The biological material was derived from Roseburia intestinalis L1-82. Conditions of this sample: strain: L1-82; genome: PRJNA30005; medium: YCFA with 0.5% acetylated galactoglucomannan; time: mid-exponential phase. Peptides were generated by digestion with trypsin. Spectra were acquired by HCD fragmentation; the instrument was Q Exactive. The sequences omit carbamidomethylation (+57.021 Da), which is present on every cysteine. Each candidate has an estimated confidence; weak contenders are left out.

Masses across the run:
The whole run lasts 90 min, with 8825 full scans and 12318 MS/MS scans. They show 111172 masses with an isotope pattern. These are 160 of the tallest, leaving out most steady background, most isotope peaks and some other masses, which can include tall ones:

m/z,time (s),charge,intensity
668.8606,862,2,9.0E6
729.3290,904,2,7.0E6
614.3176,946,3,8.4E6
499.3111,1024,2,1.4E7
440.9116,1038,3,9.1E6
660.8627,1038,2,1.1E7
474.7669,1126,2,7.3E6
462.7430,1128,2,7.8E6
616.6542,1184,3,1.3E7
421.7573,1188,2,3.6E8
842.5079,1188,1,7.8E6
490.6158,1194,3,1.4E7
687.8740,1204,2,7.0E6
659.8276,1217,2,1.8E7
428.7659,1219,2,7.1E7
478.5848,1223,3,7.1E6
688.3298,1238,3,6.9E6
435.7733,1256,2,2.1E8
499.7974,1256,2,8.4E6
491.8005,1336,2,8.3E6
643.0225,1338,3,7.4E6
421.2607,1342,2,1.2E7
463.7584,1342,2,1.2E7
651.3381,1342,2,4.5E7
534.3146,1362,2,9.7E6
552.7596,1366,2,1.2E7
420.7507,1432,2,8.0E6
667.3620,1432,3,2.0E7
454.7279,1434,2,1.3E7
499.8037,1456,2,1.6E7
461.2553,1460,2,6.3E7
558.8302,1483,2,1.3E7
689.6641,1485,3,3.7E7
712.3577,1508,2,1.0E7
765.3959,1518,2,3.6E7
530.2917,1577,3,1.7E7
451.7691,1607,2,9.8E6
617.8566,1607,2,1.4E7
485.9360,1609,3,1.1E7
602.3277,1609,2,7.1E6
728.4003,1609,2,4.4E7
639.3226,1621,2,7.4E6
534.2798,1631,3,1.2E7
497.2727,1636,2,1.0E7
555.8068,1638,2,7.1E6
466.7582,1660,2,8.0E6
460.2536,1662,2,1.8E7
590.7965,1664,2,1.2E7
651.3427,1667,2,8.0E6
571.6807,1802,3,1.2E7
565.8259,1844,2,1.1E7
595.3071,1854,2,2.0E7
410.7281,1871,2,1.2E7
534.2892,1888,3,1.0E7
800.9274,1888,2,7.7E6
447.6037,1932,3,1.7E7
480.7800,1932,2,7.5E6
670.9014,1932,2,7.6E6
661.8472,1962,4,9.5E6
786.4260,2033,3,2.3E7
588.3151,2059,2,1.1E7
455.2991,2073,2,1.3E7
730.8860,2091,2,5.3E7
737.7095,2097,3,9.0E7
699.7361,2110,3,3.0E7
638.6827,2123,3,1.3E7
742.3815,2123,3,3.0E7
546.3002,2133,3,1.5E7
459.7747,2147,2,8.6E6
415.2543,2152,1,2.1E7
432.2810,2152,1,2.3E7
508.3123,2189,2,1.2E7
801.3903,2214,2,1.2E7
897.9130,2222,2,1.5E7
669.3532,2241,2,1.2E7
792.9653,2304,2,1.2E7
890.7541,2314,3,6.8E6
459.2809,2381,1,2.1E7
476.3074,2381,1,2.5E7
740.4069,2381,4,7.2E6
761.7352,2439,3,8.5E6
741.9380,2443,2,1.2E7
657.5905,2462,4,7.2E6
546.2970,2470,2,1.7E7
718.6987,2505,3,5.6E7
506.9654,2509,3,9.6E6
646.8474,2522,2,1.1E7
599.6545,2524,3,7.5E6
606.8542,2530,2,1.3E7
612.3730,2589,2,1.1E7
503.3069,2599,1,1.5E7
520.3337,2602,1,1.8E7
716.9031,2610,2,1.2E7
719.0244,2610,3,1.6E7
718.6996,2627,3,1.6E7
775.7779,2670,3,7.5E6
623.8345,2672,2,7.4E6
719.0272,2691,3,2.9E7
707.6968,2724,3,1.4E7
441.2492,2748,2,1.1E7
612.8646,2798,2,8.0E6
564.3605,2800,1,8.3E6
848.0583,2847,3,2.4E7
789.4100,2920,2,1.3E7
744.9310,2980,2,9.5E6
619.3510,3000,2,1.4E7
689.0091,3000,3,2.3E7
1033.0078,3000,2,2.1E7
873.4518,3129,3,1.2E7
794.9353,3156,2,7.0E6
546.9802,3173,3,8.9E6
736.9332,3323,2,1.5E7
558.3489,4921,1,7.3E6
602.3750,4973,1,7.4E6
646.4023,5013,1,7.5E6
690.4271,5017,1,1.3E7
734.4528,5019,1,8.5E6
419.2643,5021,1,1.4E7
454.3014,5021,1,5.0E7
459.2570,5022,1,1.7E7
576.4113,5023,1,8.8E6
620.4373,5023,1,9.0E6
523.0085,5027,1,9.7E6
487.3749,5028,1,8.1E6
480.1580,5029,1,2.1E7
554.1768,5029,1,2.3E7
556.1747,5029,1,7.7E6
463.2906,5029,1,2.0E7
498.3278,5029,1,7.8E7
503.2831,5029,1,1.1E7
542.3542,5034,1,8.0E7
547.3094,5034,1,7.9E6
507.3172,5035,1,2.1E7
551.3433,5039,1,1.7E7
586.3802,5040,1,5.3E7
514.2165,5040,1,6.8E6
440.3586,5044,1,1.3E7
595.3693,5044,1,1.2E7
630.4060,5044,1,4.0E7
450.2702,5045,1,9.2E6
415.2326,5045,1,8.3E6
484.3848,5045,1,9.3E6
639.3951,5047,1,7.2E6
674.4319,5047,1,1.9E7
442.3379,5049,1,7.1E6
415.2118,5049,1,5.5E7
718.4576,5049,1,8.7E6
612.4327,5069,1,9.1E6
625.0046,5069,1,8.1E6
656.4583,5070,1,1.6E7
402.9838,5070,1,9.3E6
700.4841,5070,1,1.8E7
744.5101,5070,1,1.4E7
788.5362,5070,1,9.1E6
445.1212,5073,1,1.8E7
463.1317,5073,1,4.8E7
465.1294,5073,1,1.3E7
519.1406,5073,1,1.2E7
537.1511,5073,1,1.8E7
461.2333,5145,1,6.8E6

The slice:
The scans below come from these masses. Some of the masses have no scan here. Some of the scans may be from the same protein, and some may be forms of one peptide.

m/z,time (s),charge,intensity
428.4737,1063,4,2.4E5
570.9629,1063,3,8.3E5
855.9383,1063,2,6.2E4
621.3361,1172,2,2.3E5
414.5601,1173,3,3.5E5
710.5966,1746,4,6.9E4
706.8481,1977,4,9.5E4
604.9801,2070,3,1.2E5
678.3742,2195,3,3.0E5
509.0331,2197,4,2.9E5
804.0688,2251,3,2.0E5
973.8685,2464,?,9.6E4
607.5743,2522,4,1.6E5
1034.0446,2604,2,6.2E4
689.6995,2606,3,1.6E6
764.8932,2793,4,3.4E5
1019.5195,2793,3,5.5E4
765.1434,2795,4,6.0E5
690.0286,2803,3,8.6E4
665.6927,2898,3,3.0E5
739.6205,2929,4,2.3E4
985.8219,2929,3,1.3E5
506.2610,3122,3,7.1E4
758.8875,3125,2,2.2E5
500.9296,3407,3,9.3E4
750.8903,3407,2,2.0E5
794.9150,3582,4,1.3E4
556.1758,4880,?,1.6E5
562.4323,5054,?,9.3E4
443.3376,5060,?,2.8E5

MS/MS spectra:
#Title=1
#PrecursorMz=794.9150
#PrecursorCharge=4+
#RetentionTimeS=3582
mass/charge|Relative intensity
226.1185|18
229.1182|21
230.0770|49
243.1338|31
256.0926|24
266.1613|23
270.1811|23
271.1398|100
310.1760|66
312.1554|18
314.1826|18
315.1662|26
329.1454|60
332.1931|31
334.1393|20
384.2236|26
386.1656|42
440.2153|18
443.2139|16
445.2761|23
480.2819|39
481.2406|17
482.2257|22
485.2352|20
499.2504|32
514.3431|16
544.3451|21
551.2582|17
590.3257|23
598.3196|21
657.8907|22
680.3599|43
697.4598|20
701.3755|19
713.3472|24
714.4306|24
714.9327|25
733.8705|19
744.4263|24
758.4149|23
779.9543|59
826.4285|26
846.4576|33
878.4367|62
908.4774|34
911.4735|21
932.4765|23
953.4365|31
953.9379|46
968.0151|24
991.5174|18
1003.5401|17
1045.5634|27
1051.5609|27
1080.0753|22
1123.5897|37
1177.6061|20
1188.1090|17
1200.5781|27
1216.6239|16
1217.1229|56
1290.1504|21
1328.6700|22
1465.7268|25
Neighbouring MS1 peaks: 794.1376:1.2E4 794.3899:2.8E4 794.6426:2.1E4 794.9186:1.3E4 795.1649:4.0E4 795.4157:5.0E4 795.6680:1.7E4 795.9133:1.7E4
What each peak is: {"310.1760": "y2 +YK", "480.2819": "y4 +GI", "680.3599": "y6 +AE", "908.4774": "y8 +LD", "1200.5781": "y10 +YE", "1328.6700": "y11 +K", "1465.7268": "y12 +H", "846.4576": "y14(2+) +LL", "1051.5609": "y18(2+)", "701.3755": "y18(3+)", "1080.0753": "y19(2+) +G", "1123.5897": "y20(2+) +S", "1188.1090": "y21(2+) +E", "1216.6239": "y22(2+) +G", "1290.1504": "y23(2+) +F", "270.1811": "b3 +IGV", "384.2236": "b4 +N", "499.2504": "b5 +D", "598.3196": "b6 +V", "481.2406": "b5-18", "482.2257": "b5-17", "226.1185": "internal GPA", "271.1398": "internal GVN", "329.1454": "internal VND", "334.1393": "internal FGE", "386.1656": "internal GVND"}
First choice: IGVNDVFGESGPALELLHKYELDAEGIYK
Certainty: near certain
Alternatives: none found
Source protein: 1-deoxy-D-xylulose-5-phosphate synthase (dxs_1, C7GFA2)

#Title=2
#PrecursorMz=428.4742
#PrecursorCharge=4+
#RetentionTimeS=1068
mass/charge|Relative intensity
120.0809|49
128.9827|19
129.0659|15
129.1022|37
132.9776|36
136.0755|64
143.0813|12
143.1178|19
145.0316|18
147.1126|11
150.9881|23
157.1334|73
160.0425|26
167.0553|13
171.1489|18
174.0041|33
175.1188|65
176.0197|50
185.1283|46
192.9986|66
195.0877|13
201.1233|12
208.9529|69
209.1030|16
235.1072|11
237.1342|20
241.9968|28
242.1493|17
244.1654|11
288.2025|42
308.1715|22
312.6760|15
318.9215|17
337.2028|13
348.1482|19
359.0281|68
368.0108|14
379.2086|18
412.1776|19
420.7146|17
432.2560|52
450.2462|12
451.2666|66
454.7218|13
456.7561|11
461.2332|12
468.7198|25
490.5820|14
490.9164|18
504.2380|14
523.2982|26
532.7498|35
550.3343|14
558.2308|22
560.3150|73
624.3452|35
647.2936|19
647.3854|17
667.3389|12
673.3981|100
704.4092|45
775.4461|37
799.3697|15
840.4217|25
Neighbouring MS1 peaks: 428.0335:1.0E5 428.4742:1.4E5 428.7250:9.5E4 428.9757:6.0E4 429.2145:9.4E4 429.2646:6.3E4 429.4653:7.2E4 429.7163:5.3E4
What each peak is: {"175.1188": "y1 +R", "288.2025": "y2 +L", "451.2666": "y3 +Y", "550.3343": "y4 +V", "647.3854": "y5 +P", "704.4092": "y6 +G", "775.4461": "y7 +A", "456.7561": "y8(2+) +H", "490.5820": "y13(3+)", "143.0813": "b2 +AA", "242.1493": "b3 +V", "379.2086": "b4 +H", "450.2462": "b5 +A", "799.3697": "b8 +AYD", "468.7198": "b9(2+) +H", "504.2380": "b10(2+) +A", "532.7498": "b11(2+) +G", "308.1715": "internal AVH", "136.0755": "immonium Y", "490.9164": "y13(3+) 13C"}
First choice: AAVHAAYDHAGPVYLR
Certainty: near certain
Alternatives: none found
Source protein: 1-deoxy-D-xylulose-5-phosphate synthase (dxs_1, C7GFA2)

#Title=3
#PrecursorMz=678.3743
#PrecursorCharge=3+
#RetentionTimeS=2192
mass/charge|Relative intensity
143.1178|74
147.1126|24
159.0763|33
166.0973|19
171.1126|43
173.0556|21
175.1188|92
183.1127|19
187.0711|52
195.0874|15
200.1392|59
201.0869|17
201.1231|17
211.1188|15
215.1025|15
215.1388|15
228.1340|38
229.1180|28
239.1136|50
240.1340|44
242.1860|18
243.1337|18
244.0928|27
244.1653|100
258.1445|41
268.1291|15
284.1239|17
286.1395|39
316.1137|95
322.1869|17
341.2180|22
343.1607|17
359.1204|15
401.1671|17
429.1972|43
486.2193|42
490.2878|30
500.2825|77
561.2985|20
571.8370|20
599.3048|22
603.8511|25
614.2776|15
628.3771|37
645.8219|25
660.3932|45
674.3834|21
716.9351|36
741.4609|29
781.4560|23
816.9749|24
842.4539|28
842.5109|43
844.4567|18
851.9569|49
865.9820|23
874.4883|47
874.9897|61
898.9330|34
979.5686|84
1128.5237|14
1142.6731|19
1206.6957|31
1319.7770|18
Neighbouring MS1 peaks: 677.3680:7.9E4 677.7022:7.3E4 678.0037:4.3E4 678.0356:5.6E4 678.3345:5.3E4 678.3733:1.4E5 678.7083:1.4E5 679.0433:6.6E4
What each peak is: {"175.1188": "y1 +R", "500.2825": "y4 +PID", "628.3771": "y5 +K", "741.4609": "y6 +I", "842.5109": "y7 +T", "979.5686": "y8 +H", "490.2878": "y8(2+)", "1206.6957": "y10 +NI", "603.8511": "y10(2+)", "1319.7770": "y11 +I", "660.3932": "y11(2+)", "716.9351": "y12(2+) +I", "781.4560": "y13(2+) +E", "816.9749": "y14(2+) +A", "874.4883": "y15(2+) +D", "173.0556": "b2 +DG", "286.1395": "b3 +I", "401.1671": "b4 +D", "865.9820": "y15-17(2+)", "268.1291": "b3-18", "258.1445": "a3", "316.1137": "internal DAE", "341.2180": "internal IIN", "429.1972": "internal IDAE", "874.9897": "y15(2+) 13C"}
First choice: DGIDAEIINIHTIKPIDR
Certainty: near certain
Alternatives: none found
Source protein: 1-deoxy-D-xylulose-5-phosphate synthase (dxs_1, C7GFA2)

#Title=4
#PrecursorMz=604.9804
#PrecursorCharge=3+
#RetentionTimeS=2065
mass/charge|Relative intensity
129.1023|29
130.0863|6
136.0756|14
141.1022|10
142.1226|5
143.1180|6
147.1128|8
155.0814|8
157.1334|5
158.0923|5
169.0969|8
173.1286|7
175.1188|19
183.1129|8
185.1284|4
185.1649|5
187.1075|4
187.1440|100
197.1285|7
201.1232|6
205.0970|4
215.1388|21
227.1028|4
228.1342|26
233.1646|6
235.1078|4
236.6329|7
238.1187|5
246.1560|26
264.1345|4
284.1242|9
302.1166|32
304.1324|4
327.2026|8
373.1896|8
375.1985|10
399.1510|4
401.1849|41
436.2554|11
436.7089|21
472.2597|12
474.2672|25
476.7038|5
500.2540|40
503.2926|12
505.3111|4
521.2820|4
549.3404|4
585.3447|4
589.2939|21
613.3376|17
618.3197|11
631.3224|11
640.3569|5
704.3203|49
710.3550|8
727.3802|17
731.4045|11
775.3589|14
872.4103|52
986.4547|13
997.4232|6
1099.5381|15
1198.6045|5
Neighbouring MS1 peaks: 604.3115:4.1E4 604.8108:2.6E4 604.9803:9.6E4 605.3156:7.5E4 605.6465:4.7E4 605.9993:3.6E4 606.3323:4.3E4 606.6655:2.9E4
What each peak is: {"175.1188": "y1 +R", "246.1560": "y2 +A", "375.1985": "y3 +E", "474.2672": "y4 +V", "589.2939": "y5 +D", "704.3203": "y6 +D", "775.3589": "y7 +A", "872.4103": "y8 +P", "436.7089": "y8(2+)", "986.4547": "y9 +N", "1099.5381": "y10 +I", "1198.6045": "y11 +V", "215.1388": "b2 +TI", "158.0923": "y1-17", "197.1285": "b2-18", "187.1440": "a2", "141.1022": "internal PA-28", "155.0814": "internal PG", "169.0969": "internal PA", "228.1342": "internal IN", "284.1242": "internal PAD", "302.1166": "internal PGM[Oxidation]", "304.1324": "internal GM[Oxidation]V", "327.2026": "internal VIN", "399.1510": "internal PADD", "401.1849": "internal PGM[Oxidation]V", "500.2540": "internal PGM[Oxidation]VV", "613.3376": "internal PGM[Oxidation]VVI"}
First choice: TIPGM[Oxidation]VVINPADDVEAR
Certainty: near certain
Alternatives: none found
Source protein: 1-deoxy-D-xylulose-5-phosphate synthase (dxs_1, C7GFA2)

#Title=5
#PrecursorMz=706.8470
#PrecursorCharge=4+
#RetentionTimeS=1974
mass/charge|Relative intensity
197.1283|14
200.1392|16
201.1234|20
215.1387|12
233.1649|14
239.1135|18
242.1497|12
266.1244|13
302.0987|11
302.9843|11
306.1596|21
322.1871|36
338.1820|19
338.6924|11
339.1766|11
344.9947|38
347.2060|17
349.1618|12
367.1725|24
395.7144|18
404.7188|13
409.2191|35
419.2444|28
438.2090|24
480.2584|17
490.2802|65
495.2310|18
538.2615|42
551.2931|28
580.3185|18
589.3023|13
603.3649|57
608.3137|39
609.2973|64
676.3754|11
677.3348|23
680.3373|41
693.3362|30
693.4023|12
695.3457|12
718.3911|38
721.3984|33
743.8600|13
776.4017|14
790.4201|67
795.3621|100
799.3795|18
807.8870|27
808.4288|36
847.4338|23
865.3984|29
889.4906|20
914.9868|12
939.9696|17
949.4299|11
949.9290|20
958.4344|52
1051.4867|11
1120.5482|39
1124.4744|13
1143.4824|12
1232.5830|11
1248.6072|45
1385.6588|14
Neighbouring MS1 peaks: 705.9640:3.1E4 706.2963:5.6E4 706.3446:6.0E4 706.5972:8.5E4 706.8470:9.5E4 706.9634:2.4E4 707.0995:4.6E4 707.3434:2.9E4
What each peak is: {"306.1596": "y2 +MR", "419.2444": "y3 +L", "490.2802": "y4 +A", "603.3649": "y5 +I", "718.3911": "y6 +D", "847.4338": "y7 +E", "1120.5482": "y9 +CL", "1248.6072": "y10 +Q", "1385.6588": "y11 +H", "693.3362": "y11(2+)", "743.8600": "y12(2+) +T", "807.8870": "y14(2+) +GA", "865.3984": "y15(2+) +D", "958.4344": "y17(2+) +GE", "1051.4867": "y19(2+) +SV", "242.1497": "b3 +IGA", "480.2584": "b5 +TH", "551.2931": "b6 +A", "608.3137": "b7 +G", "721.3984": "b8 +I", "808.4288": "b9 +S", "404.7188": "b9(2+)", "799.3795": "y14-17(2+)", "949.4299": "y17-18(2+)", "949.9290": "y17-17(2+)", "790.4201": "b9-18", "395.7144": "b9-18(2+)", "889.4906": "b10-18", "580.3185": "a7", "693.4023": "a8", "201.1234": "internal IS", "239.1135": "internal TH", "266.1244": "internal HQ", "302.0987": "internal GED", "349.1618": "internal THQ-18", "367.1725": "internal THQ", "438.2090": "internal ATHQ"}
First choice: IGATHAGISVGEDGATHQCLEDIALMR with an M+2 precursor
Certainty: near certain
Alternatives: none found
Source protein: 1-deoxy-D-xylulose-5-phosphate synthase (dxs_1, C7GFA2)

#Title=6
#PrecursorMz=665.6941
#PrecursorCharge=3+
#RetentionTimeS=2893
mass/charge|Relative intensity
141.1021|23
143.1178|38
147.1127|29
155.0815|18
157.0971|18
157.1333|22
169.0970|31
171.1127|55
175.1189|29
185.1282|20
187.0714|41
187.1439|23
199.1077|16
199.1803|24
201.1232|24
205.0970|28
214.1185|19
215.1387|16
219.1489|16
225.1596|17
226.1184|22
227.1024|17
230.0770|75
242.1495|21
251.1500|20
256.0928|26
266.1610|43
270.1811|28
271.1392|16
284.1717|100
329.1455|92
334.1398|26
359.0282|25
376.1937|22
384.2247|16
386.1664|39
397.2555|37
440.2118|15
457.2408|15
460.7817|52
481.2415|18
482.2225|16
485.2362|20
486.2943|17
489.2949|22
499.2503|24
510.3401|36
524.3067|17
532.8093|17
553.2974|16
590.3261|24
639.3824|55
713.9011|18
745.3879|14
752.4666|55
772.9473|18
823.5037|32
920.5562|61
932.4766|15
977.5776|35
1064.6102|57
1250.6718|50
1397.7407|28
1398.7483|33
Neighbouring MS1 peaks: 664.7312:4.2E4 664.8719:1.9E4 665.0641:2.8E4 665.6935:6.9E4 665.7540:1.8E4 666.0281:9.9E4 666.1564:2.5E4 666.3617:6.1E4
Against scan 1, this peptide measures about 1181.57 Da lighter. The peaks in common include scan 1's b3, b4 and b5. Shifted by that mass, divided by the ion's charge: that scan's y18(2+) to 460.7817 (y8(2+) here), y19(2+) to 489.2949 (y9(2+) here), y20(2+) to 532.8093 (y10(2+) here).
What each peak is: {"147.1127": "y1 +K", "284.1717": "y2 +H", "397.2555": "y3 +L", "510.3401": "y4 +L", "639.3824": "y5 +E", "752.4666": "y6 +L", "823.5037": "y7 +A", "920.5562": "y8 +P", "460.7817": "y8(2+)", "977.5776": "y9 +G", "489.2949": "y9(2+)", "1064.6102": "y10 +S", "532.8093": "y10(2+)", "1250.6718": "y12 +GE", "1397.7407": "y13 +F", "171.1127": "b2 +IG", "270.1811": "b3 +V", "384.2247": "b4 +N", "499.2503": "b5 +D", "745.3879": "b7 +VF", "266.1610": "y2-18", "932.4766": "y18-18(2+)", "481.2415": "b5-18", "482.2225": "b5-17", "143.1178": "a2", "141.1021": "internal PA-28", "155.0815": "internal GP", "157.0971": "internal GV", "157.1333": "internal AL-28", "169.0970": "internal PA", "185.1282": "internal AL", "187.0714": "internal GE", "205.0970": "internal FG", "214.1185": "internal VN", "226.1184": "internal GPA", "230.0770": "internal ND", "251.1500": "internal LH", "271.1392": "internal GVN", "329.1455": "internal VND", "334.1398": "internal FGE", "386.1664": "internal GVND", "524.3067": "internal PALEL", "1398.7483": "y13 13C"}
First choice: IGVNDVFGESGPALELLHK
Certainty: near certain
Alternatives: none found
Source protein: 1-deoxy-D-xylulose-5-phosphate synthase (dxs_1, C7GFA2)

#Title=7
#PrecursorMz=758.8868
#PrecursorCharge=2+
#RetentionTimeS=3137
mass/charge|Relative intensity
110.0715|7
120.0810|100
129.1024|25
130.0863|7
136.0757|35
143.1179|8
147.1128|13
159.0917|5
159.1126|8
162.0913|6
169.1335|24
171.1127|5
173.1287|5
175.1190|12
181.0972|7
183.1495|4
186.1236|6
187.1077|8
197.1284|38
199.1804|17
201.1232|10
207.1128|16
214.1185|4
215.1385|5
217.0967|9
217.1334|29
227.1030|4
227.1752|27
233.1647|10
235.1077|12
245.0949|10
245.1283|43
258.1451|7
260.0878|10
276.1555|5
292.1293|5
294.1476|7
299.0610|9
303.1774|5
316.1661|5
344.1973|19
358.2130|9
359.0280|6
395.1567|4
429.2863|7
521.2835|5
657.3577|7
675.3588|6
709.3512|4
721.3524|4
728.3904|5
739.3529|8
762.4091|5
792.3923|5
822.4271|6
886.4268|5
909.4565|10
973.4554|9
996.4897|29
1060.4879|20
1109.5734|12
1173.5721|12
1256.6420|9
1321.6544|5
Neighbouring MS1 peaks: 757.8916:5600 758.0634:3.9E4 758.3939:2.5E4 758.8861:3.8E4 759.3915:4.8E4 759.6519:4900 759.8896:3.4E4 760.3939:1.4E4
What each peak is: {"175.1190": "y1 +R", "303.1774": "y3 +AG", "521.2835": "y5 +FA", "739.3529": "y7 +AM[Oxidation]", "886.4268": "y8 +F", "973.4554": "y9 +S", "1060.4879": "y10 +S", "1173.5721": "y11 +I", "709.3512": "y13(2+) +PF", "197.1284": "b2 +VP", "344.1973": "b3 +F", "996.4897": "b9", "675.3588": "y7-64", "822.4271": "y8-64", "909.4565": "y9-64", "1109.5734": "y11-64", "1256.6420": "y12-64", "169.1335": "a2", "358.2130": "internal PFI", "120.0810": "immonium F"}
First choice: VPFISSFAM[Oxidation]FAAGR
Certainty: near certain
Alternatives: none found
Source protein: 1-deoxy-D-xylulose-5-phosphate synthase (dxs_1, C7GFA2)

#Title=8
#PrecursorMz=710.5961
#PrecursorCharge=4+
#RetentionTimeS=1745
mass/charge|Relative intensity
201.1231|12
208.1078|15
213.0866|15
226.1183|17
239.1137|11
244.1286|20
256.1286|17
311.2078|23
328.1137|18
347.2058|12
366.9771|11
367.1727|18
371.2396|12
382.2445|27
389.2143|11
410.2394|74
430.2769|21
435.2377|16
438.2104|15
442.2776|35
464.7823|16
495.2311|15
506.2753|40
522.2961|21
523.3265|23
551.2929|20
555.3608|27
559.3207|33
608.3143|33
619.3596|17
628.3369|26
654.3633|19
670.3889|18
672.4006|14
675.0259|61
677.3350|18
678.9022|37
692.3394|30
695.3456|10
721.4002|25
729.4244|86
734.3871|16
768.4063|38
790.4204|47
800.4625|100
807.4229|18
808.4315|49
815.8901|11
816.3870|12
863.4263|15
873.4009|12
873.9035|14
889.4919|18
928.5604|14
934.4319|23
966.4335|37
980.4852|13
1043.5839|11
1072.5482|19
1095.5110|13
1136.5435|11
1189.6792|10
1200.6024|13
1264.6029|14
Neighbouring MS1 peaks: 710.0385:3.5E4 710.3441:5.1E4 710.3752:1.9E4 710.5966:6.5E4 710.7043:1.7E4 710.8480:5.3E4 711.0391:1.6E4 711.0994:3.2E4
What each peak is: {"435.2377": "y3 +LM[Oxidation]R", "506.2753": "y4 +A", "619.3596": "y5 +I", "734.3871": "y6 +D", "863.4263": "y7 +E", "1136.5435": "y9 +CL", "1264.6029": "y10 +Q", "815.8901": "y14(2+)", "873.4009": "y15(2+) +D", "966.4335": "y17(2+) +GE", "551.2929": "b6", "608.3143": "b7 +G", "721.4002": "b8 +I", "808.4315": "b9 +S", "371.2396": "y3-64", "442.2776": "y4-64", "555.3608": "y5-64", "670.3889": "y6-64", "1072.5482": "y9-64", "1200.6024": "y10-64", "934.4319": "y17-64(2+)", "790.4204": "b9-18", "889.4919": "b10-18", "226.1183": "internal SVG-18", "244.1286": "internal SVG", "367.1727": "internal THQ", "438.2104": "internal ATHQ", "816.3870": "y14(2+) 13C", "873.9035": "y15(2+) 13C"}
First choice: IGATHAGISVGEDGATHQCLEDIALM[Oxidation]R with an M+1 precursor
Certainty: near certain
Alternatives: none found
Source protein: 1-deoxy-D-xylulose-5-phosphate synthase (dxs_1, C7GFA2)

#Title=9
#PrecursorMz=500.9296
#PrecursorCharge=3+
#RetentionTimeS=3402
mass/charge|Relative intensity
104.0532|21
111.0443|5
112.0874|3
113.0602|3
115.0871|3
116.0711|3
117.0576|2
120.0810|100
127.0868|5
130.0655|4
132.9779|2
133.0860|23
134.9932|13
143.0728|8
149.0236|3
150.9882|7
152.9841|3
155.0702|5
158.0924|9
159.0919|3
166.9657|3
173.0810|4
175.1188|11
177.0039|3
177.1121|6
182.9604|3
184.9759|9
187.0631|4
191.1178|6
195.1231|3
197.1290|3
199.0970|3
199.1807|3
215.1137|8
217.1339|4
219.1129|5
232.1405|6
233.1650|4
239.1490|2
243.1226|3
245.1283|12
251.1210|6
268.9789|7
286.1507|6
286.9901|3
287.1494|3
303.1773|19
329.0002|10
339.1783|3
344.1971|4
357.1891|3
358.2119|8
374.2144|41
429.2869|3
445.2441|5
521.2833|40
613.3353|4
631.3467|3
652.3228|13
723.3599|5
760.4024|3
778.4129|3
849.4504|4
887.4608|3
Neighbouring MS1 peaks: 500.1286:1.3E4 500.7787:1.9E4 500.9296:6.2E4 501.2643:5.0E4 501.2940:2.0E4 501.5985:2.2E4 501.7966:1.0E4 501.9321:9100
Compared with scan 7, this peptide measures about 15.99 Da lighter. Recurring here: that scan's b2, b3, y1, y3 and y5. Moved by the same mass: scan 7's y7 to 723.3599.
What each peak is: {"175.1188": "y1 +R", "232.1405": "y2 +G", "303.1773": "y3 +A", "374.2144": "y4 +A", "521.2833": "y5 +F", "652.3228": "y6 +M", "723.3599": "y7 +A", "197.1290": "b2 +VP", "344.1971": "b3 +F", "631.3467": "b6 +ISS", "778.4129": "b7 +F", "849.4504": "b8 +A", "158.0924": "y1-17", "215.1137": "y2-17", "286.1507": "y3-17", "357.1891": "y4-17", "613.3353": "b6-18", "760.4024": "b7-18", "191.1178": "internal FA-28", "217.1339": "internal PF-28", "219.1129": "internal FA", "245.1283": "internal PF", "358.2119": "internal PFI", "445.2441": "internal PFIS", "104.0532": "immonium M", "112.0874": "immonium R-17", "120.0810": "immonium F"}
First choice: VPFISSFAMFAAGR
Certainty: likely
Alternatives: VPFVSTFAMFAAGR [long shot]
Source protein: 1-deoxy-D-xylulose-5-phosphate synthase (dxs_1, C7GFA2), if the peptide is right

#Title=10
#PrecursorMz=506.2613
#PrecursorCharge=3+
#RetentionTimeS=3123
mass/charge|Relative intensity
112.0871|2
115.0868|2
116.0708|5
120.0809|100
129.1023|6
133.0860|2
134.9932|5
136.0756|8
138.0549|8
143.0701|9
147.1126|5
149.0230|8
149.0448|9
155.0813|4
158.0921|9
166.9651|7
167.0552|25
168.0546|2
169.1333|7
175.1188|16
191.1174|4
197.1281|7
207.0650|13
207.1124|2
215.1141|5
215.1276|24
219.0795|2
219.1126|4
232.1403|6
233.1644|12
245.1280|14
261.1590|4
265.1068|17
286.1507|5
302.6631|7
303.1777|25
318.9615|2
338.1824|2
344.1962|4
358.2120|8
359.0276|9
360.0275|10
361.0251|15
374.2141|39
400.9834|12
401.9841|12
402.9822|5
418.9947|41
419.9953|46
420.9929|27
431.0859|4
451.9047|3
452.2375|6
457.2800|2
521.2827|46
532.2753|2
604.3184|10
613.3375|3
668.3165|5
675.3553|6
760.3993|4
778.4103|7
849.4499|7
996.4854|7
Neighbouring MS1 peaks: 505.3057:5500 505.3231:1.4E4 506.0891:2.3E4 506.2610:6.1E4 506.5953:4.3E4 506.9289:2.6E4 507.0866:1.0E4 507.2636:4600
The same neutral mass as scan 7, at another charge and at about the same time. Recurring here: scan 7's b2, b3, b9, y1, y3 and y5.
What each peak is: {"175.1188": "y1 +R", "232.1403": "y2 +G", "303.1777": "y3 +A", "374.2141": "y4 +A", "521.2827": "y5 +F", "668.3165": "y6 +M[Oxidation]", "197.1281": "b2 +VP", "344.1962": "b3 +F", "457.2800": "b4 +I", "778.4103": "b7 +SSF", "849.4499": "b8 +A", "996.4854": "b9 +M[Oxidation]", "158.0921": "y1-17", "215.1141": "y2-17", "286.1507": "y3-17", "604.3184": "y6-64", "675.3553": "y7-64", "613.3375": "b6-18", "760.3993": "b7-18", "169.1333": "a2", "191.1174": "internal FA-28", "219.0795": "internal AM[Oxidation]", "219.1126": "internal FA", "233.1644": "internal FI-28", "245.1280": "internal PF", "261.1590": "internal FI", "358.2120": "internal PFI", "532.2753": "internal PFISS", "112.0871": "immonium R-17", "120.0809": "immonium F"}
First choice: VPFISSFAM[Oxidation]FAAGR
Certainty: very likely
Alternatives: none found
Source protein: 1-deoxy-D-xylulose-5-phosphate synthase (dxs_1, C7GFA2)

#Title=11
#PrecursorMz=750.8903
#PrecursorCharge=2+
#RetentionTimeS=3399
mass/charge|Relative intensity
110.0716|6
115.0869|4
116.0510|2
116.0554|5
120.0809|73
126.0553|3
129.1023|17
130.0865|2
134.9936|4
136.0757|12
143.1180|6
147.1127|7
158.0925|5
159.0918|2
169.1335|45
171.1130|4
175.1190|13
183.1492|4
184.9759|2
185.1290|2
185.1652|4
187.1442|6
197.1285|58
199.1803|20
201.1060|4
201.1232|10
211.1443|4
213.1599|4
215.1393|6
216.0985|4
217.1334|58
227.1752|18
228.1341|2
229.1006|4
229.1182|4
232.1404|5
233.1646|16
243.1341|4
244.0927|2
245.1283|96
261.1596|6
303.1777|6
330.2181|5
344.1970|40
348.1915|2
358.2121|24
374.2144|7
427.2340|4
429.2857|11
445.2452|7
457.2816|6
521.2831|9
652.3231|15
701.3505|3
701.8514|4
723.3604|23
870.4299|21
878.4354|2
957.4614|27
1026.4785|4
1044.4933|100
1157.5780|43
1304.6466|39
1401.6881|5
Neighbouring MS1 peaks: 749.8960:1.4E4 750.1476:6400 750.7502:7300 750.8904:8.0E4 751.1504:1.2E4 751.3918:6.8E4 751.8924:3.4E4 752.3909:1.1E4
Compared with scan 7, this peptide measures about 15.99 Da lighter. Recurring here: scan 7's b2, b3, y1, y3 and y5. Shifted by that mass: that scan's y7 to 723.3604, y8 to 870.4299, y9 to 957.4614, y10 to 1044.4933, y11 to 1157.5780.
What each peak is: {"175.1190": "y1 +R", "232.1404": "y2 +G", "303.1777": "y3 +A", "374.2144": "y4 +A", "521.2831": "y5 +F", "652.3231": "y6 +M", "723.3604": "y7 +A", "870.4299": "y8 +F", "957.4614": "y9 +S", "1044.4933": "y10 +S", "1157.5780": "y11 +I", "1304.6466": "y12 +F", "1401.6881": "y13 +P", "701.3505": "y13(2+)", "197.1285": "b2 +VP", "344.1970": "b3 +F", "457.2816": "b4 +I", "158.0925": "y1-17", "1026.4785": "y10-18", "169.1335": "a2", "429.2857": "a4", "201.1232": "internal IS", "217.1334": "internal PF-28", "233.1646": "internal FI-28", "245.1283": "internal PF", "261.1596": "internal FI", "348.1915": "internal FIS", "358.2121": "internal PFI", "445.2452": "internal PFIS", "120.0809": "immonium F", "701.8514": "y13(2+) 13C"}
First choice: VPFISSFAMFAAGR
Certainty: near certain
Alternatives: none found
Source protein: 1-deoxy-D-xylulose-5-phosphate synthase (dxs_1, C7GFA2)

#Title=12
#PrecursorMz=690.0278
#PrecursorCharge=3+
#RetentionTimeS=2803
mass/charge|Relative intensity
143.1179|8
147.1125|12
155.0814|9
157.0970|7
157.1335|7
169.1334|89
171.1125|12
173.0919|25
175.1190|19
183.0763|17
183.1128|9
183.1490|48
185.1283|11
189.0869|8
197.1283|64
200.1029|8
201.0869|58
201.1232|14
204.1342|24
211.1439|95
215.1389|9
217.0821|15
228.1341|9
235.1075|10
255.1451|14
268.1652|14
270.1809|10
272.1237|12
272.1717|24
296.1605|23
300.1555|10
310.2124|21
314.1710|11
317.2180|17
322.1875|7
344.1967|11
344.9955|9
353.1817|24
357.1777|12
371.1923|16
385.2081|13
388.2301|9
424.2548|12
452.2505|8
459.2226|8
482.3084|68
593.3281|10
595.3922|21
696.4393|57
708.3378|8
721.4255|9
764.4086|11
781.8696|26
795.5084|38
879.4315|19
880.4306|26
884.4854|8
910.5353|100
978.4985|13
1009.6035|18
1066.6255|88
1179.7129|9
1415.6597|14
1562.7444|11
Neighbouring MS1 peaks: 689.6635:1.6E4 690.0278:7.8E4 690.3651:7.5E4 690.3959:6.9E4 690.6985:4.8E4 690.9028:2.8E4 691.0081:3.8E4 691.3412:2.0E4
What each peak is: {"147.1125": "y1 +K", "204.1342": "y2 +G", "317.2180": "y3 +I", "593.3281": "y5 +FE", "721.4255": "y6 +K", "884.4854": "y7 +Y", "1415.6597": "y12", "708.3378": "y12(2+)", "1562.7444": "y13 +F", "781.8696": "y13(2+)", "211.1439": "b2 +LP", "310.2124": "b3 +V", "183.1490": "a2", "300.1555": "internal EIG", "344.1967": "internal PVF", "459.2226": "internal PVFN[Deamidated]"}
First choice: LPVPVFN[Deamidated]DEATYKFEIGK
Certainty: very likely
Alternatives: none found
Source protein: 1-deoxy-D-xylulose-5-phosphate synthase (dxs_1, C7GFA2)

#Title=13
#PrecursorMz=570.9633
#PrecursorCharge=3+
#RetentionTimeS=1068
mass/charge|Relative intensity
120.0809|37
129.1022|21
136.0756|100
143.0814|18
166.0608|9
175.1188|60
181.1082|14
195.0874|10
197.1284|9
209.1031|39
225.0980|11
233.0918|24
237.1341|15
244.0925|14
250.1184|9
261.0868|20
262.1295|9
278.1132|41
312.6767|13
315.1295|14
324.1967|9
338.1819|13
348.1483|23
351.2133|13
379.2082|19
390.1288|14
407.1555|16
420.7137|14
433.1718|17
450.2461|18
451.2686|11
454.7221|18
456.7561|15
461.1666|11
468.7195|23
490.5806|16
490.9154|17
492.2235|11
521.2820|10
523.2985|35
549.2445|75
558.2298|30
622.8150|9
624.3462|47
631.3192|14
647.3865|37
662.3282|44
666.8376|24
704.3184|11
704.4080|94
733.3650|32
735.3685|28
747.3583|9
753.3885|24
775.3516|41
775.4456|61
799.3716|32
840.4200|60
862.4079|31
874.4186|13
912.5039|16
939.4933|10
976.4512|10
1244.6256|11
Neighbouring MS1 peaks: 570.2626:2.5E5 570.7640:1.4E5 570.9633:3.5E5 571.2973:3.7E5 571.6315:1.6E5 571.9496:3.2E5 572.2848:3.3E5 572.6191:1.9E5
Same neutral mass as scan 2, at another charge and at about the same time. The peaks in common include that scan's b9(2+), y1, y3, y5, y6, y7, y8(2+) and y13(3+).
What each peak is: {"175.1188": "y1 +R", "451.2686": "y3 +YL", "647.3865": "y5 +PV", "324.1967": "y5(2+)", "704.4080": "y6 +G", "775.4456": "y7 +A", "912.5039": "y8 +H", "456.7561": "y8(2+)", "631.3192": "y11(2+) +AYD", "666.8376": "y12(2+) +A", "735.3685": "y13(2+) +H", "490.5806": "y13(3+)", "143.0814": "b2 +AA", "379.2082": "b4 +VH", "450.2461": "b5 +A", "521.2820": "b6 +A", "799.3716": "b8 +YD", "468.7195": "b9(2+) +H", "351.2133": "a4", "136.0756": "immonium Y", "490.9154": "y13(3+) 13C"}
First choice: AAVHAAYDHAGPVYLR
Certainty: near certain
Alternatives: none found
Source protein: 1-deoxy-D-xylulose-5-phosphate synthase (dxs_1, C7GFA2)
Probably mixed in: GAFGHSFAVSETGKYR [z=3] - y2 338.1819, y4 523.2985, y5 624.3462, b7 704.3184, y6 753.3885, b8 775.3516, y7 840.4200, b9 874.4186, y8 939.4933, y11 1244.6256

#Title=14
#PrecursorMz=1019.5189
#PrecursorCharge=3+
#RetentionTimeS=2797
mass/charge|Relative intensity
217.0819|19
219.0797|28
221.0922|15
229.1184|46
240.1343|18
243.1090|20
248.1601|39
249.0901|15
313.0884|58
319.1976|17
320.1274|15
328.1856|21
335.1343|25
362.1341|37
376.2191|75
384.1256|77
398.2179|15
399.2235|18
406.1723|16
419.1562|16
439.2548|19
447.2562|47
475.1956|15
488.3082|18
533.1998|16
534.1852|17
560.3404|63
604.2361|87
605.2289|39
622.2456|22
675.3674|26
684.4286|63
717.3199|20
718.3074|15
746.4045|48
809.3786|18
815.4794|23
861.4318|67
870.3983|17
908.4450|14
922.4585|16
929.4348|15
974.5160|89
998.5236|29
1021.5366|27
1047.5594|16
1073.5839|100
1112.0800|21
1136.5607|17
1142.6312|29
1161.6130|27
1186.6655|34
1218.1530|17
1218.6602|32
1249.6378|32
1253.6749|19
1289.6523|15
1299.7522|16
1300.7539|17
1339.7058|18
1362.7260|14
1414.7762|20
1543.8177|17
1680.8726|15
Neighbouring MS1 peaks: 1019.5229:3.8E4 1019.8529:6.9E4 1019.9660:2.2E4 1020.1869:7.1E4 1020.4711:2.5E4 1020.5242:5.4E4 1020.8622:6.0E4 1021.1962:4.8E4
What each peak is: {"248.1601": "y2 +TK", "319.1976": "y3 +A", "376.2191": "y4 +G", "447.2562": "y5 +A", "560.3404": "y6 +L", "675.3674": "y7 +D", "746.4045": "y8 +A", "861.4318": "y9 +D", "974.5160": "y10 +L", "1073.5839": "y11 +V", "1186.6655": "y12 +I", "1299.7522": "y13 +L", "1414.7762": "y14 +D", "1543.8177": "y15 +E", "1680.8726": "y16 +H", "1047.5594": "y20(2+)", "1112.0800": "y21(2+) +E", "1161.6130": "y22(2+) +V", "1218.1530": "y23(2+) +L", "1253.6749": "y24(2+) +A", "217.0819": "b2 +ES", "622.2456": "b6", "362.1341": "b3-18", "419.1562": "b4-18", "533.1998": "b5-18", "534.1852": "b5-17", "604.2361": "b6-18", "717.3199": "b7-18", "718.3074": "b7-17", "870.3983": "b16-18(2+)", "221.0922": "internal YG", "229.1184": "internal VE", "243.1090": "internal GNA", "328.1856": "internal VEV", "335.1343": "internal YGN", "399.2235": "internal VLDA", "406.1723": "internal YGNA", "1218.6602": "y23(2+) 13C", "1300.7539": "y13 13C"}
First choice: ESYGNALVEVGKEHEDLIVLDADLAGATK
Certainty: near certain
Alternatives: none found
Source protein: 1-deoxy-D-xylulose-5-phosphate synthase (dxs_1, C7GFA2)

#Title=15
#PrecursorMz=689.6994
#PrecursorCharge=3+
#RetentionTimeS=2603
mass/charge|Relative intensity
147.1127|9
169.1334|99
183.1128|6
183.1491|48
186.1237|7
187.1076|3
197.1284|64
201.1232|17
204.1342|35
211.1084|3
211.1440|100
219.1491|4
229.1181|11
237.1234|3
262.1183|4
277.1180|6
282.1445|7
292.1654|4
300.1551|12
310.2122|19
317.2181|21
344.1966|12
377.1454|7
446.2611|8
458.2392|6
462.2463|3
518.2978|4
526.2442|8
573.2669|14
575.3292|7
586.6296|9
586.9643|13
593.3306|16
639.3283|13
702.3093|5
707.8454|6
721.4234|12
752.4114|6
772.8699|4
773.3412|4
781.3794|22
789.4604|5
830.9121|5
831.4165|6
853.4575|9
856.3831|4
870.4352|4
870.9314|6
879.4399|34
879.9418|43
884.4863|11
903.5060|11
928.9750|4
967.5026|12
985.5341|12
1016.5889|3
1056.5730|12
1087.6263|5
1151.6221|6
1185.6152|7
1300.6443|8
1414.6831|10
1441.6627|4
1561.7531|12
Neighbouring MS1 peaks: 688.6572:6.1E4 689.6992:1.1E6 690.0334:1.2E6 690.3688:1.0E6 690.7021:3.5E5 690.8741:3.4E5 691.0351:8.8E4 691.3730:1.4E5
Against scan 12, this peptide measures about 0.99 Da lighter. Shared peaks include that scan's b2, b3, y1, y2, y3, y5, y6 and y7. Moved by the same mass, divided by the ion's charge: scan 12's y12 to 1414.6831, y12(2+) to 707.8454, y13 to 1561.7531, y13(2+) to 781.3794.
What each peak is: {"147.1127": "y1 +K", "204.1342": "y2 +G", "317.2181": "y3 +I", "446.2611": "y4 +E", "593.3306": "y5 +F", "721.4234": "y6 +K", "884.4863": "y7 +Y", "985.5341": "y8 +T", "1056.5730": "y9 +A", "1185.6152": "y10 +E", "1300.6443": "y11 +D", "1414.6831": "y12 +N", "707.8454": "y12(2+)", "1561.7531": "y13 +F", "781.3794": "y13(2+)", "830.9121": "y14(2+) +V", "879.4399": "y15(2+) +P", "586.6296": "y15(3+)", "928.9750": "y16(2+) +V", "211.1440": "b2 +LP", "310.2122": "b3 +V", "186.1237": "y2-18", "187.1076": "y2-17", "772.8699": "y13-17(2+)", "870.4352": "y15-18(2+)", "870.9314": "y15-17(2+)", "183.1491": "a2", "169.1334": "internal PV-28", "197.1284": "internal PV", "262.1183": "internal FN", "277.1180": "internal FE", "292.1654": "internal YK", "344.1966": "internal PVF", "377.1454": "internal FND", "458.2392": "internal PVFN", "518.2978": "internal KFEI", "573.2669": "internal PVFND", "702.3093": "internal PVFNDE", "586.9643": "y15(3+) 13C", "831.4165": "y14(2+) 13C", "879.9418": "y15(2+) 13C"}
First choice: LPVPVFNDEATYKFEIGK
Certainty: near certain
Alternatives: none found
Source protein: 1-deoxy-D-xylulose-5-phosphate synthase (dxs_1, C7GFA2)
Probably mixed in: EVALNTIIFM[Oxidation]GR [z=2] - b2 229.1181, b3 300.1551, y4 526.2442, y5 639.3283, y6 752.4114, y7 853.4575, y8 967.5026, y10 1151.6221

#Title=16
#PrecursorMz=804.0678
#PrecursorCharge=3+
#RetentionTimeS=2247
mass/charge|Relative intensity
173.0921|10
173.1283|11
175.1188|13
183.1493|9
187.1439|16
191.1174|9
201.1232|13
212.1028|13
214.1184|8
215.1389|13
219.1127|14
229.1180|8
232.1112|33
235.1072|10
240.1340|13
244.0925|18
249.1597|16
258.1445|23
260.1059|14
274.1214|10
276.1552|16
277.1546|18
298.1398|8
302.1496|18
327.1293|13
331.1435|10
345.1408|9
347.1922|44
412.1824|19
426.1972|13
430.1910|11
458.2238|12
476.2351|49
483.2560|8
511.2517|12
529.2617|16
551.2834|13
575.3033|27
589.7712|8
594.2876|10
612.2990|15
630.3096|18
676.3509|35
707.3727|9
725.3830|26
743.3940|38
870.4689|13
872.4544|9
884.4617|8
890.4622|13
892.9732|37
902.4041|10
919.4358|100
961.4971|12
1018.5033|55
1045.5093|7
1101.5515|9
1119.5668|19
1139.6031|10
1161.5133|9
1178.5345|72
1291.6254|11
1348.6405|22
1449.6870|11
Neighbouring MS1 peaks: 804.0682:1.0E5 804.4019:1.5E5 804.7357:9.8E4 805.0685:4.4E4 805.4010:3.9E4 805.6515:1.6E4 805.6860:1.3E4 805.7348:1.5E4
What each peak is: {"276.1552": "y2 +EK", "347.1922": "y3 +A", "476.2351": "y4 +E", "575.3033": "y5 +V", "676.3509": "y6 +T", "919.4358": "y8 +NE", "1018.5033": "y9 +V", "1178.5345": "y10 +C", "589.7712": "y10(2+)", "1291.6254": "y11 +L", "1348.6405": "y12 +G", "1449.6870": "y13 +T", "430.1910": "b4", "529.2617": "b5 +V", "630.3096": "b6 +T", "743.3940": "b7 +I", "890.4622": "b8 +F", "961.4971": "b9 +A", "1119.5668": "b11 +TG", "258.1445": "y2-18", "458.2238": "y4-18", "902.4041": "y8-17", "1161.5133": "y10-17", "298.1398": "b3-17", "412.1824": "b4-18", "511.2517": "b5-18", "612.2990": "b6-18", "725.3830": "b7-18", "872.4544": "b8-18", "1101.5515": "b11-18", "551.2834": "b11-18(2+)", "173.0921": "internal AT", "173.1283": "internal VT-28", "187.1439": "internal TI-28", "191.1174": "internal FA-28", "201.1232": "internal VT", "214.1184": "internal VN", "215.1389": "internal TI", "219.1127": "internal FA", "229.1180": "internal VE", "232.1112": "internal CV-28", "244.0925": "internal NE", "260.1059": "internal CV", "274.1214": "internal LC", "327.1293": "internal NET-18", "331.1435": "internal GLC", "345.1408": "internal NET"}
First choice: EGKDVTIFATGLCVNETVEAEK
Certainty: near certain
Alternatives: none found
Source protein: 1-deoxy-D-xylulose-5-phosphate synthase (dxs_1, C7GFA2)

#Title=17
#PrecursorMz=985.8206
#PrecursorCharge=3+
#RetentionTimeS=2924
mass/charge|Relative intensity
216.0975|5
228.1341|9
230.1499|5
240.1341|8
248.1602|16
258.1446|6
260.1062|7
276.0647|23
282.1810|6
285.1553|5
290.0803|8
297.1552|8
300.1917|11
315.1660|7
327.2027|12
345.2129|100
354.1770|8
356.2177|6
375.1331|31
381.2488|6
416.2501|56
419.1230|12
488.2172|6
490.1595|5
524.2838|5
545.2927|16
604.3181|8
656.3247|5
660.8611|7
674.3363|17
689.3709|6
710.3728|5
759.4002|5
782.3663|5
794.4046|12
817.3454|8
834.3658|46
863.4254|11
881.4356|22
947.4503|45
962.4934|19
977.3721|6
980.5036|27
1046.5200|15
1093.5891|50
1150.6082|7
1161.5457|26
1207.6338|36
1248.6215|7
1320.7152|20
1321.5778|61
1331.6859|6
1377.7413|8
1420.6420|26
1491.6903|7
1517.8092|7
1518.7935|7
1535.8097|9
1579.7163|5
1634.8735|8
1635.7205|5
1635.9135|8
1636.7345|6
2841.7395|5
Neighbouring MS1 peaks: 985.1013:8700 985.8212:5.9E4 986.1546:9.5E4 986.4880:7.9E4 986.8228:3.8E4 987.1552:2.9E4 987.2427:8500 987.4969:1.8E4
What each peak is: {"248.1602": "y2 +TK", "345.2129": "y3 +P", "416.2501": "y4 +A", "545.2927": "y5 +E", "674.3363": "y6 +E", "834.3658": "y7 +C", "947.4503": "y8 +L", "1046.5200": "y9 +V", "1161.5457": "y10 +D", "1321.5778": "y11 +C", "1420.6420": "y12 +V", "1491.6903": "y13 +A", "1635.7205": "y15 +GS", "300.1917": "b3 +VVT", "794.4046": "b7", "881.4356": "b8 +S", "980.5036": "b9 +V", "1093.5891": "b10 +I", "1150.6082": "b11 +G", "1207.6338": "b12 +G", "604.3181": "b12(2+)", "1320.7152": "b13 +L", "660.8611": "b13(2+)", "1377.7413": "b14 +G", "689.3709": "b14(2+)", "1535.8097": "b16 +SA", "1634.8735": "b17 +V", "230.1499": "y2-18", "327.2027": "y3-18", "656.3247": "y6-18", "817.3454": "y7-17", "282.1810": "b3-18", "381.2488": "b4-18", "863.4254": "b8-18", "962.4934": "b9-18", "759.4002": "b16-18(2+)", "216.0975": "internal GSA", "228.1341": "internal IGG", "240.1341": "internal LGS-18", "258.1446": "internal LGS", "260.1062": "internal VC", "276.0647": "internal CD", "285.1553": "internal GGLG", "290.0803": "internal CE", "315.1660": "internal GLGS", "375.1331": "internal VCD", "419.1230": "internal CEE", "488.2172": "internal CDVL", "490.1595": "internal CEEA", "1636.7345": "y15 13C"}
First choice: VVTVEEHSVIGGLGSAVCDVLCEEAPTK
Certainty: near certain
Alternatives: none found
Source protein: 1-deoxy-D-xylulose-5-phosphate synthase (dxs_1, C7GFA2)

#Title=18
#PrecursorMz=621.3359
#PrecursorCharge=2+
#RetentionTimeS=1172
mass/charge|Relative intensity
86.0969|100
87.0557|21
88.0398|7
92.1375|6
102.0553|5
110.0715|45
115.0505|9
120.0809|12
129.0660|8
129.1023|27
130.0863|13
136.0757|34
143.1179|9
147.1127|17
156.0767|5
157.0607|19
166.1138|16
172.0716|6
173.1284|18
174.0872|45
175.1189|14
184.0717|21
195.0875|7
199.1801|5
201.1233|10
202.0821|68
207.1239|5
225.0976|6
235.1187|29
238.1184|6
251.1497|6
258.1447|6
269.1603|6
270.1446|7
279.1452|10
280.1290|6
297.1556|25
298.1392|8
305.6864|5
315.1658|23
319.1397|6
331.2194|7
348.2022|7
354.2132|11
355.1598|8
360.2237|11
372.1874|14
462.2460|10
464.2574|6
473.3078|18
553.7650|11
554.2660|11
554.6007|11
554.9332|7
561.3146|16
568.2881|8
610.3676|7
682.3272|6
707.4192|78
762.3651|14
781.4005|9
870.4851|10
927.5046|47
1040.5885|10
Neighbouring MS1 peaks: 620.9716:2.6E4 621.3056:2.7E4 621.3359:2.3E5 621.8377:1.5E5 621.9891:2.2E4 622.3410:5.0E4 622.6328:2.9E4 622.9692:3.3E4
What each peak is: {"147.1127": "y1 +K", "360.2237": "y3 +NV", "473.3078": "y4 +L", "610.3676": "y5 +H", "305.6864": "y5(2+)", "707.4192": "y6 +P", "354.2132": "y6(2+)", "870.4851": "y7 +Y", "927.5046": "y8 +G", "464.2574": "y8(2+)", "1040.5885": "y9 +I", "202.0821": "b2 +NS", "315.1658": "b3 +I", "372.1874": "b4 +G", "129.1023": "y1-18", "130.0863": "y1-17", "184.0717": "b2-18", "297.1556": "b3-18", "298.1392": "b3-17", "355.1598": "b4-17", "87.0557": "a1", "174.0872": "a2", "173.1284": "internal SI-28", "201.1233": "internal SI", "207.1239": "internal PH-28", "235.1187": "internal PH", "251.1497": "internal HL", "258.1447": "internal SIG", "348.2022": "internal PHL", "462.2460": "internal PHLN", "561.3146": "internal PHLNV", "86.0969": "immonium L/I", "110.0715": "immonium H", "136.0757": "immonium Y"}
First choice: NSIGYPHLNVK
Certainty: near certain
Alternatives: none found
Source protein: 1-deoxy-D-xylulose-5-phosphate synthase (dxs_1, C7GFA2)

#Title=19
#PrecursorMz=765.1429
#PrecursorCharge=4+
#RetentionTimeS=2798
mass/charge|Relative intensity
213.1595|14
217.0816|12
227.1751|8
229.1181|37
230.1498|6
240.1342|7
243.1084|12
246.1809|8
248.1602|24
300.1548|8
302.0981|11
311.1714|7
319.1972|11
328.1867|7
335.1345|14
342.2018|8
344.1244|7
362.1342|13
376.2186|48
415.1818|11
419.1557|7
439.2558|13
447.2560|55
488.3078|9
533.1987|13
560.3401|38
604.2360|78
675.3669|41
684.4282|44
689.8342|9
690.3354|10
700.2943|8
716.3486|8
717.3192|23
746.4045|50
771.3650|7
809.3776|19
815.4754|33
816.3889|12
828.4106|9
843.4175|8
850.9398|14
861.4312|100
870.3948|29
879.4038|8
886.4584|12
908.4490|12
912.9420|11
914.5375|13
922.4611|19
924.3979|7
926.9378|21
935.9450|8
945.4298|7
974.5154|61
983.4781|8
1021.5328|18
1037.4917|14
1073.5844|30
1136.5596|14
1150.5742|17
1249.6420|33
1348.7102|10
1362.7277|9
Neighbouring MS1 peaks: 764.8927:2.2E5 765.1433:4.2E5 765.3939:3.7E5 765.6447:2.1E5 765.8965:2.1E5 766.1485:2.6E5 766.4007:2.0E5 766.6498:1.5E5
What each peak is: {"248.1602": "y2 +TK", "319.1972": "y3 +A", "376.2186": "y4 +G", "447.2560": "y5 +A", "560.3401": "y6 +L", "675.3669": "y7 +D", "746.4045": "y8 +A", "861.4312": "y9 +D", "974.5154": "y10 +L", "1073.5844": "y11 +V", "217.0816": "b2 +ES", "879.4038": "b16(2+)", "935.9450": "b17(2+) +L", "230.1498": "y2-18", "843.4175": "y9-18", "362.1342": "b3-18", "419.1557": "b4-18", "533.1987": "b5-18", "604.2360": "b6-18", "717.3192": "b7-18", "816.3889": "b8-18", "945.4298": "b9-18", "870.3948": "b16-18(2+)", "926.9378": "b17-18(2+)", "983.4781": "b18-18(2+)", "213.1595": "internal LV", "227.1751": "internal LI", "229.1181": "internal VE", "243.1084": "internal GNA", "300.1548": "internal LDA", "302.0981": "internal DAD", "328.1867": "internal VEV", "335.1345": "internal YGN", "342.2018": "internal LVE", "415.1818": "internal LDAD"}
First choice: ESYGNALVEVGKEHEDLIVLDADLAGATK with an M+1 precursor
Certainty: very likely
Alternatives: none found
Source protein: 1-deoxy-D-xylulose-5-phosphate synthase (dxs_1, C7GFA2)

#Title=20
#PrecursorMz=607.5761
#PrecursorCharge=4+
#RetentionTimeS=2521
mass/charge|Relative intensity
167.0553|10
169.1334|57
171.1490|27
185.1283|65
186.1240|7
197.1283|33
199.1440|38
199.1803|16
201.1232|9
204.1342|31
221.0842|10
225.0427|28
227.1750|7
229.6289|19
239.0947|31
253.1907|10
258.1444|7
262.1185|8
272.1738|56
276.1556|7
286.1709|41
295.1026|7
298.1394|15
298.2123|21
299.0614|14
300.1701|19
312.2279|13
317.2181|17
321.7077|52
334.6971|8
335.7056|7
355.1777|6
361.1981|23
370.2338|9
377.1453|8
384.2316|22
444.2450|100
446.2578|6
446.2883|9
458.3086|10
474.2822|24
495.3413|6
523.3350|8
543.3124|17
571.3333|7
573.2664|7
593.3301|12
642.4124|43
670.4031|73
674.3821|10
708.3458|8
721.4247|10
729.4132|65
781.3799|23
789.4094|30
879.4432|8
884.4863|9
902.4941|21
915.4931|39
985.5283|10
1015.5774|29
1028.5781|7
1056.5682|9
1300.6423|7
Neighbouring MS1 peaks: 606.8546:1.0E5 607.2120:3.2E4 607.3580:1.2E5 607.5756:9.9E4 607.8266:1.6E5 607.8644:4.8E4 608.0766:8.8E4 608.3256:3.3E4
Relative to scan 15, the neutral mass is about 360.20 Da heavier. The peaks in common include that scan's y5, y6, y7, y8, y9, y11, y13(2+) and y15(2+). Shifted by that mass: scan 15's b2 to 571.3333 (b5 here), b3 to 670.4031 (b6 here).
What each peak is: {"204.1342": "y2 +GK", "317.2181": "y3 +I", "446.2578": "y4 +E", "593.3301": "y5 +F", "721.4247": "y6 +K", "884.4863": "y7 +Y", "985.5283": "y8 +T", "1056.5682": "y9 +A", "1300.6423": "y11 +DE", "781.3799": "y13(2+) +FN", "879.4432": "y15(2+) +PV", "361.1981": "b3 +FGR", "474.2822": "b4 +L", "571.3333": "b5 +P", "286.1709": "b5(2+)", "670.4031": "b6 +V", "335.7056": "b6(2+)", "384.2316": "b7(2+) +P", "186.1240": "y2-18", "446.2883": "a4", "642.4124": "a6", "377.1453": "internal FND", "573.2664": "internal PVFND"}
First choice: FGRLPVPVFNDEATYKFEIGK
Certainty: near certain
Alternatives: none found
Source protein: 1-deoxy-D-xylulose-5-phosphate synthase (dxs_1, C7GFA2)
Probably mixed in: LALWSVVPAEK [z=2] - b2 185.1283, y2 276.1556, b3 298.2123, y4 444.2450, y5 543.3124, y7 729.4132, y8 915.4931, y9 1028.5781

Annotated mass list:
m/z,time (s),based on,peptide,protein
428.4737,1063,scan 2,AAVHAAYDHAGPVYLR,1-deoxy-D-xylulose-5-phosphate synthase (C7GFA2)
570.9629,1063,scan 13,AAVHAAYDHAGPVYLR,1-deoxy-D-xylulose-5-phosphate synthase (C7GFA2)
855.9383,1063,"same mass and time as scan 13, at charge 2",AAVHAAYDHAGPVYLR,1-deoxy-D-xylulose-5-phosphate synthase (C7GFA2)
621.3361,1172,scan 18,NSIGYPHLNVK,1-deoxy-D-xylulose-5-phosphate synthase (C7GFA2)
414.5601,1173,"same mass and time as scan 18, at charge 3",NSIGYPHLNVK,1-deoxy-D-xylulose-5-phosphate synthase (C7GFA2)
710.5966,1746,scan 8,IGATHAGISVGEDGATHQCLEDIALM[Oxidation]R with an M+1 precursor,1-deoxy-D-xylulose-5-phosphate synthase (C7GFA2)
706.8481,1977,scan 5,IGATHAGISVGEDGATHQCLEDIALMR with an M+2 precursor,1-deoxy-D-xylulose-5-phosphate synthase (C7GFA2)
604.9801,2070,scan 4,TIPGM[Oxidation]VVINPADDVEAR,1-deoxy-D-xylulose-5-phosphate synthase (C7GFA2)
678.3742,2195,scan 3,DGIDAEIINIHTIKPIDR,1-deoxy-D-xylulose-5-phosphate synthase (C7GFA2)
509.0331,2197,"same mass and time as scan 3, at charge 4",DGIDAEIINIHTIKPIDR,1-deoxy-D-xylulose-5-phosphate synthase (C7GFA2)
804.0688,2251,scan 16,EGKDVTIFATGLCVNETVEAEK,1-deoxy-D-xylulose-5-phosphate synthase (C7GFA2)
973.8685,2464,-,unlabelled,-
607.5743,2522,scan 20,FGRLPVPVFNDEATYKFEIGK,1-deoxy-D-xylulose-5-phosphate synthase (C7GFA2)
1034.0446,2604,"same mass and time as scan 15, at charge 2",LPVPVFNDEATYKFEIGK,1-deoxy-D-xylulose-5-phosphate synthase (C7GFA2)
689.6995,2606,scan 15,LPVPVFNDEATYKFEIGK,1-deoxy-D-xylulose-5-phosphate synthase (C7GFA2)
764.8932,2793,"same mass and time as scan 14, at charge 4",ESYGNALVEVGKEHEDLIVLDADLAGATK,1-deoxy-D-xylulose-5-phosphate synthase (C7GFA2)
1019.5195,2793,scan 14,ESYGNALVEVGKEHEDLIVLDADLAGATK,1-deoxy-D-xylulose-5-phosphate synthase (C7GFA2)
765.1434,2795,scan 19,ESYGNALVEVGKEHEDLIVLDADLAGATK with an M+1 precursor,1-deoxy-D-xylulose-5-phosphate synthase (C7GFA2)
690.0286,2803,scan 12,LPVPVFN[Deamidated]DEATYKFEIGK,1-deoxy-D-xylulose-5-phosphate synthase (C7GFA2)
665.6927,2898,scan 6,IGVNDVFGESGPALELLHK,1-deoxy-D-xylulose-5-phosphate synthase (C7GFA2)
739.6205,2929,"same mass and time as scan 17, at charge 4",VVTVEEHSVIGGLGSAVCDVLCEEAPTK,1-deoxy-D-xylulose-5-phosphate synthase (C7GFA2)
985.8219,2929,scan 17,VVTVEEHSVIGGLGSAVCDVLCEEAPTK,1-deoxy-D-xylulose-5-phosphate synthase (C7GFA2)
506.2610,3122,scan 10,VPFISSFAM[Oxidation]FAAGR,1-deoxy-D-xylulose-5-phosphate synthase (C7GFA2)
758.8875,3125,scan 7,VPFISSFAM[Oxidation]FAAGR,1-deoxy-D-xylulose-5-phosphate synthase (C7GFA2)
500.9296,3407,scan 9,VPFISSFAMFAAGR (uncertain),"1-deoxy-D-xylulose-5-phosphate synthase (C7GFA2), if the peptide is right"
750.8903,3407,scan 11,VPFISSFAMFAAGR,1-deoxy-D-xylulose-5-phosphate synthase (C7GFA2)
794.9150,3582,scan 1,IGVNDVFGESGPALELLHKYELDAEGIYK,1-deoxy-D-xylulose-5-phosphate synthase (C7GFA2)
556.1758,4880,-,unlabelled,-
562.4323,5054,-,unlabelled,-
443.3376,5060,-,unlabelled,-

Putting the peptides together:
- Scans 1, 2, 3, 4, 5, 6, 7, 8, 10, 11, 12, 13, 14, 15, 16, 17, 18, 19 and 20: 13 peptides of 1-deoxy-D-xylulose-5-phosphate synthase (dxs_1, C7GFA2). These scans cover residues 11-39, 74-87, 94-185, 191-212, 217-234, 247-274 and 278-306 of its 313 residues. Scan 9 may belong here too.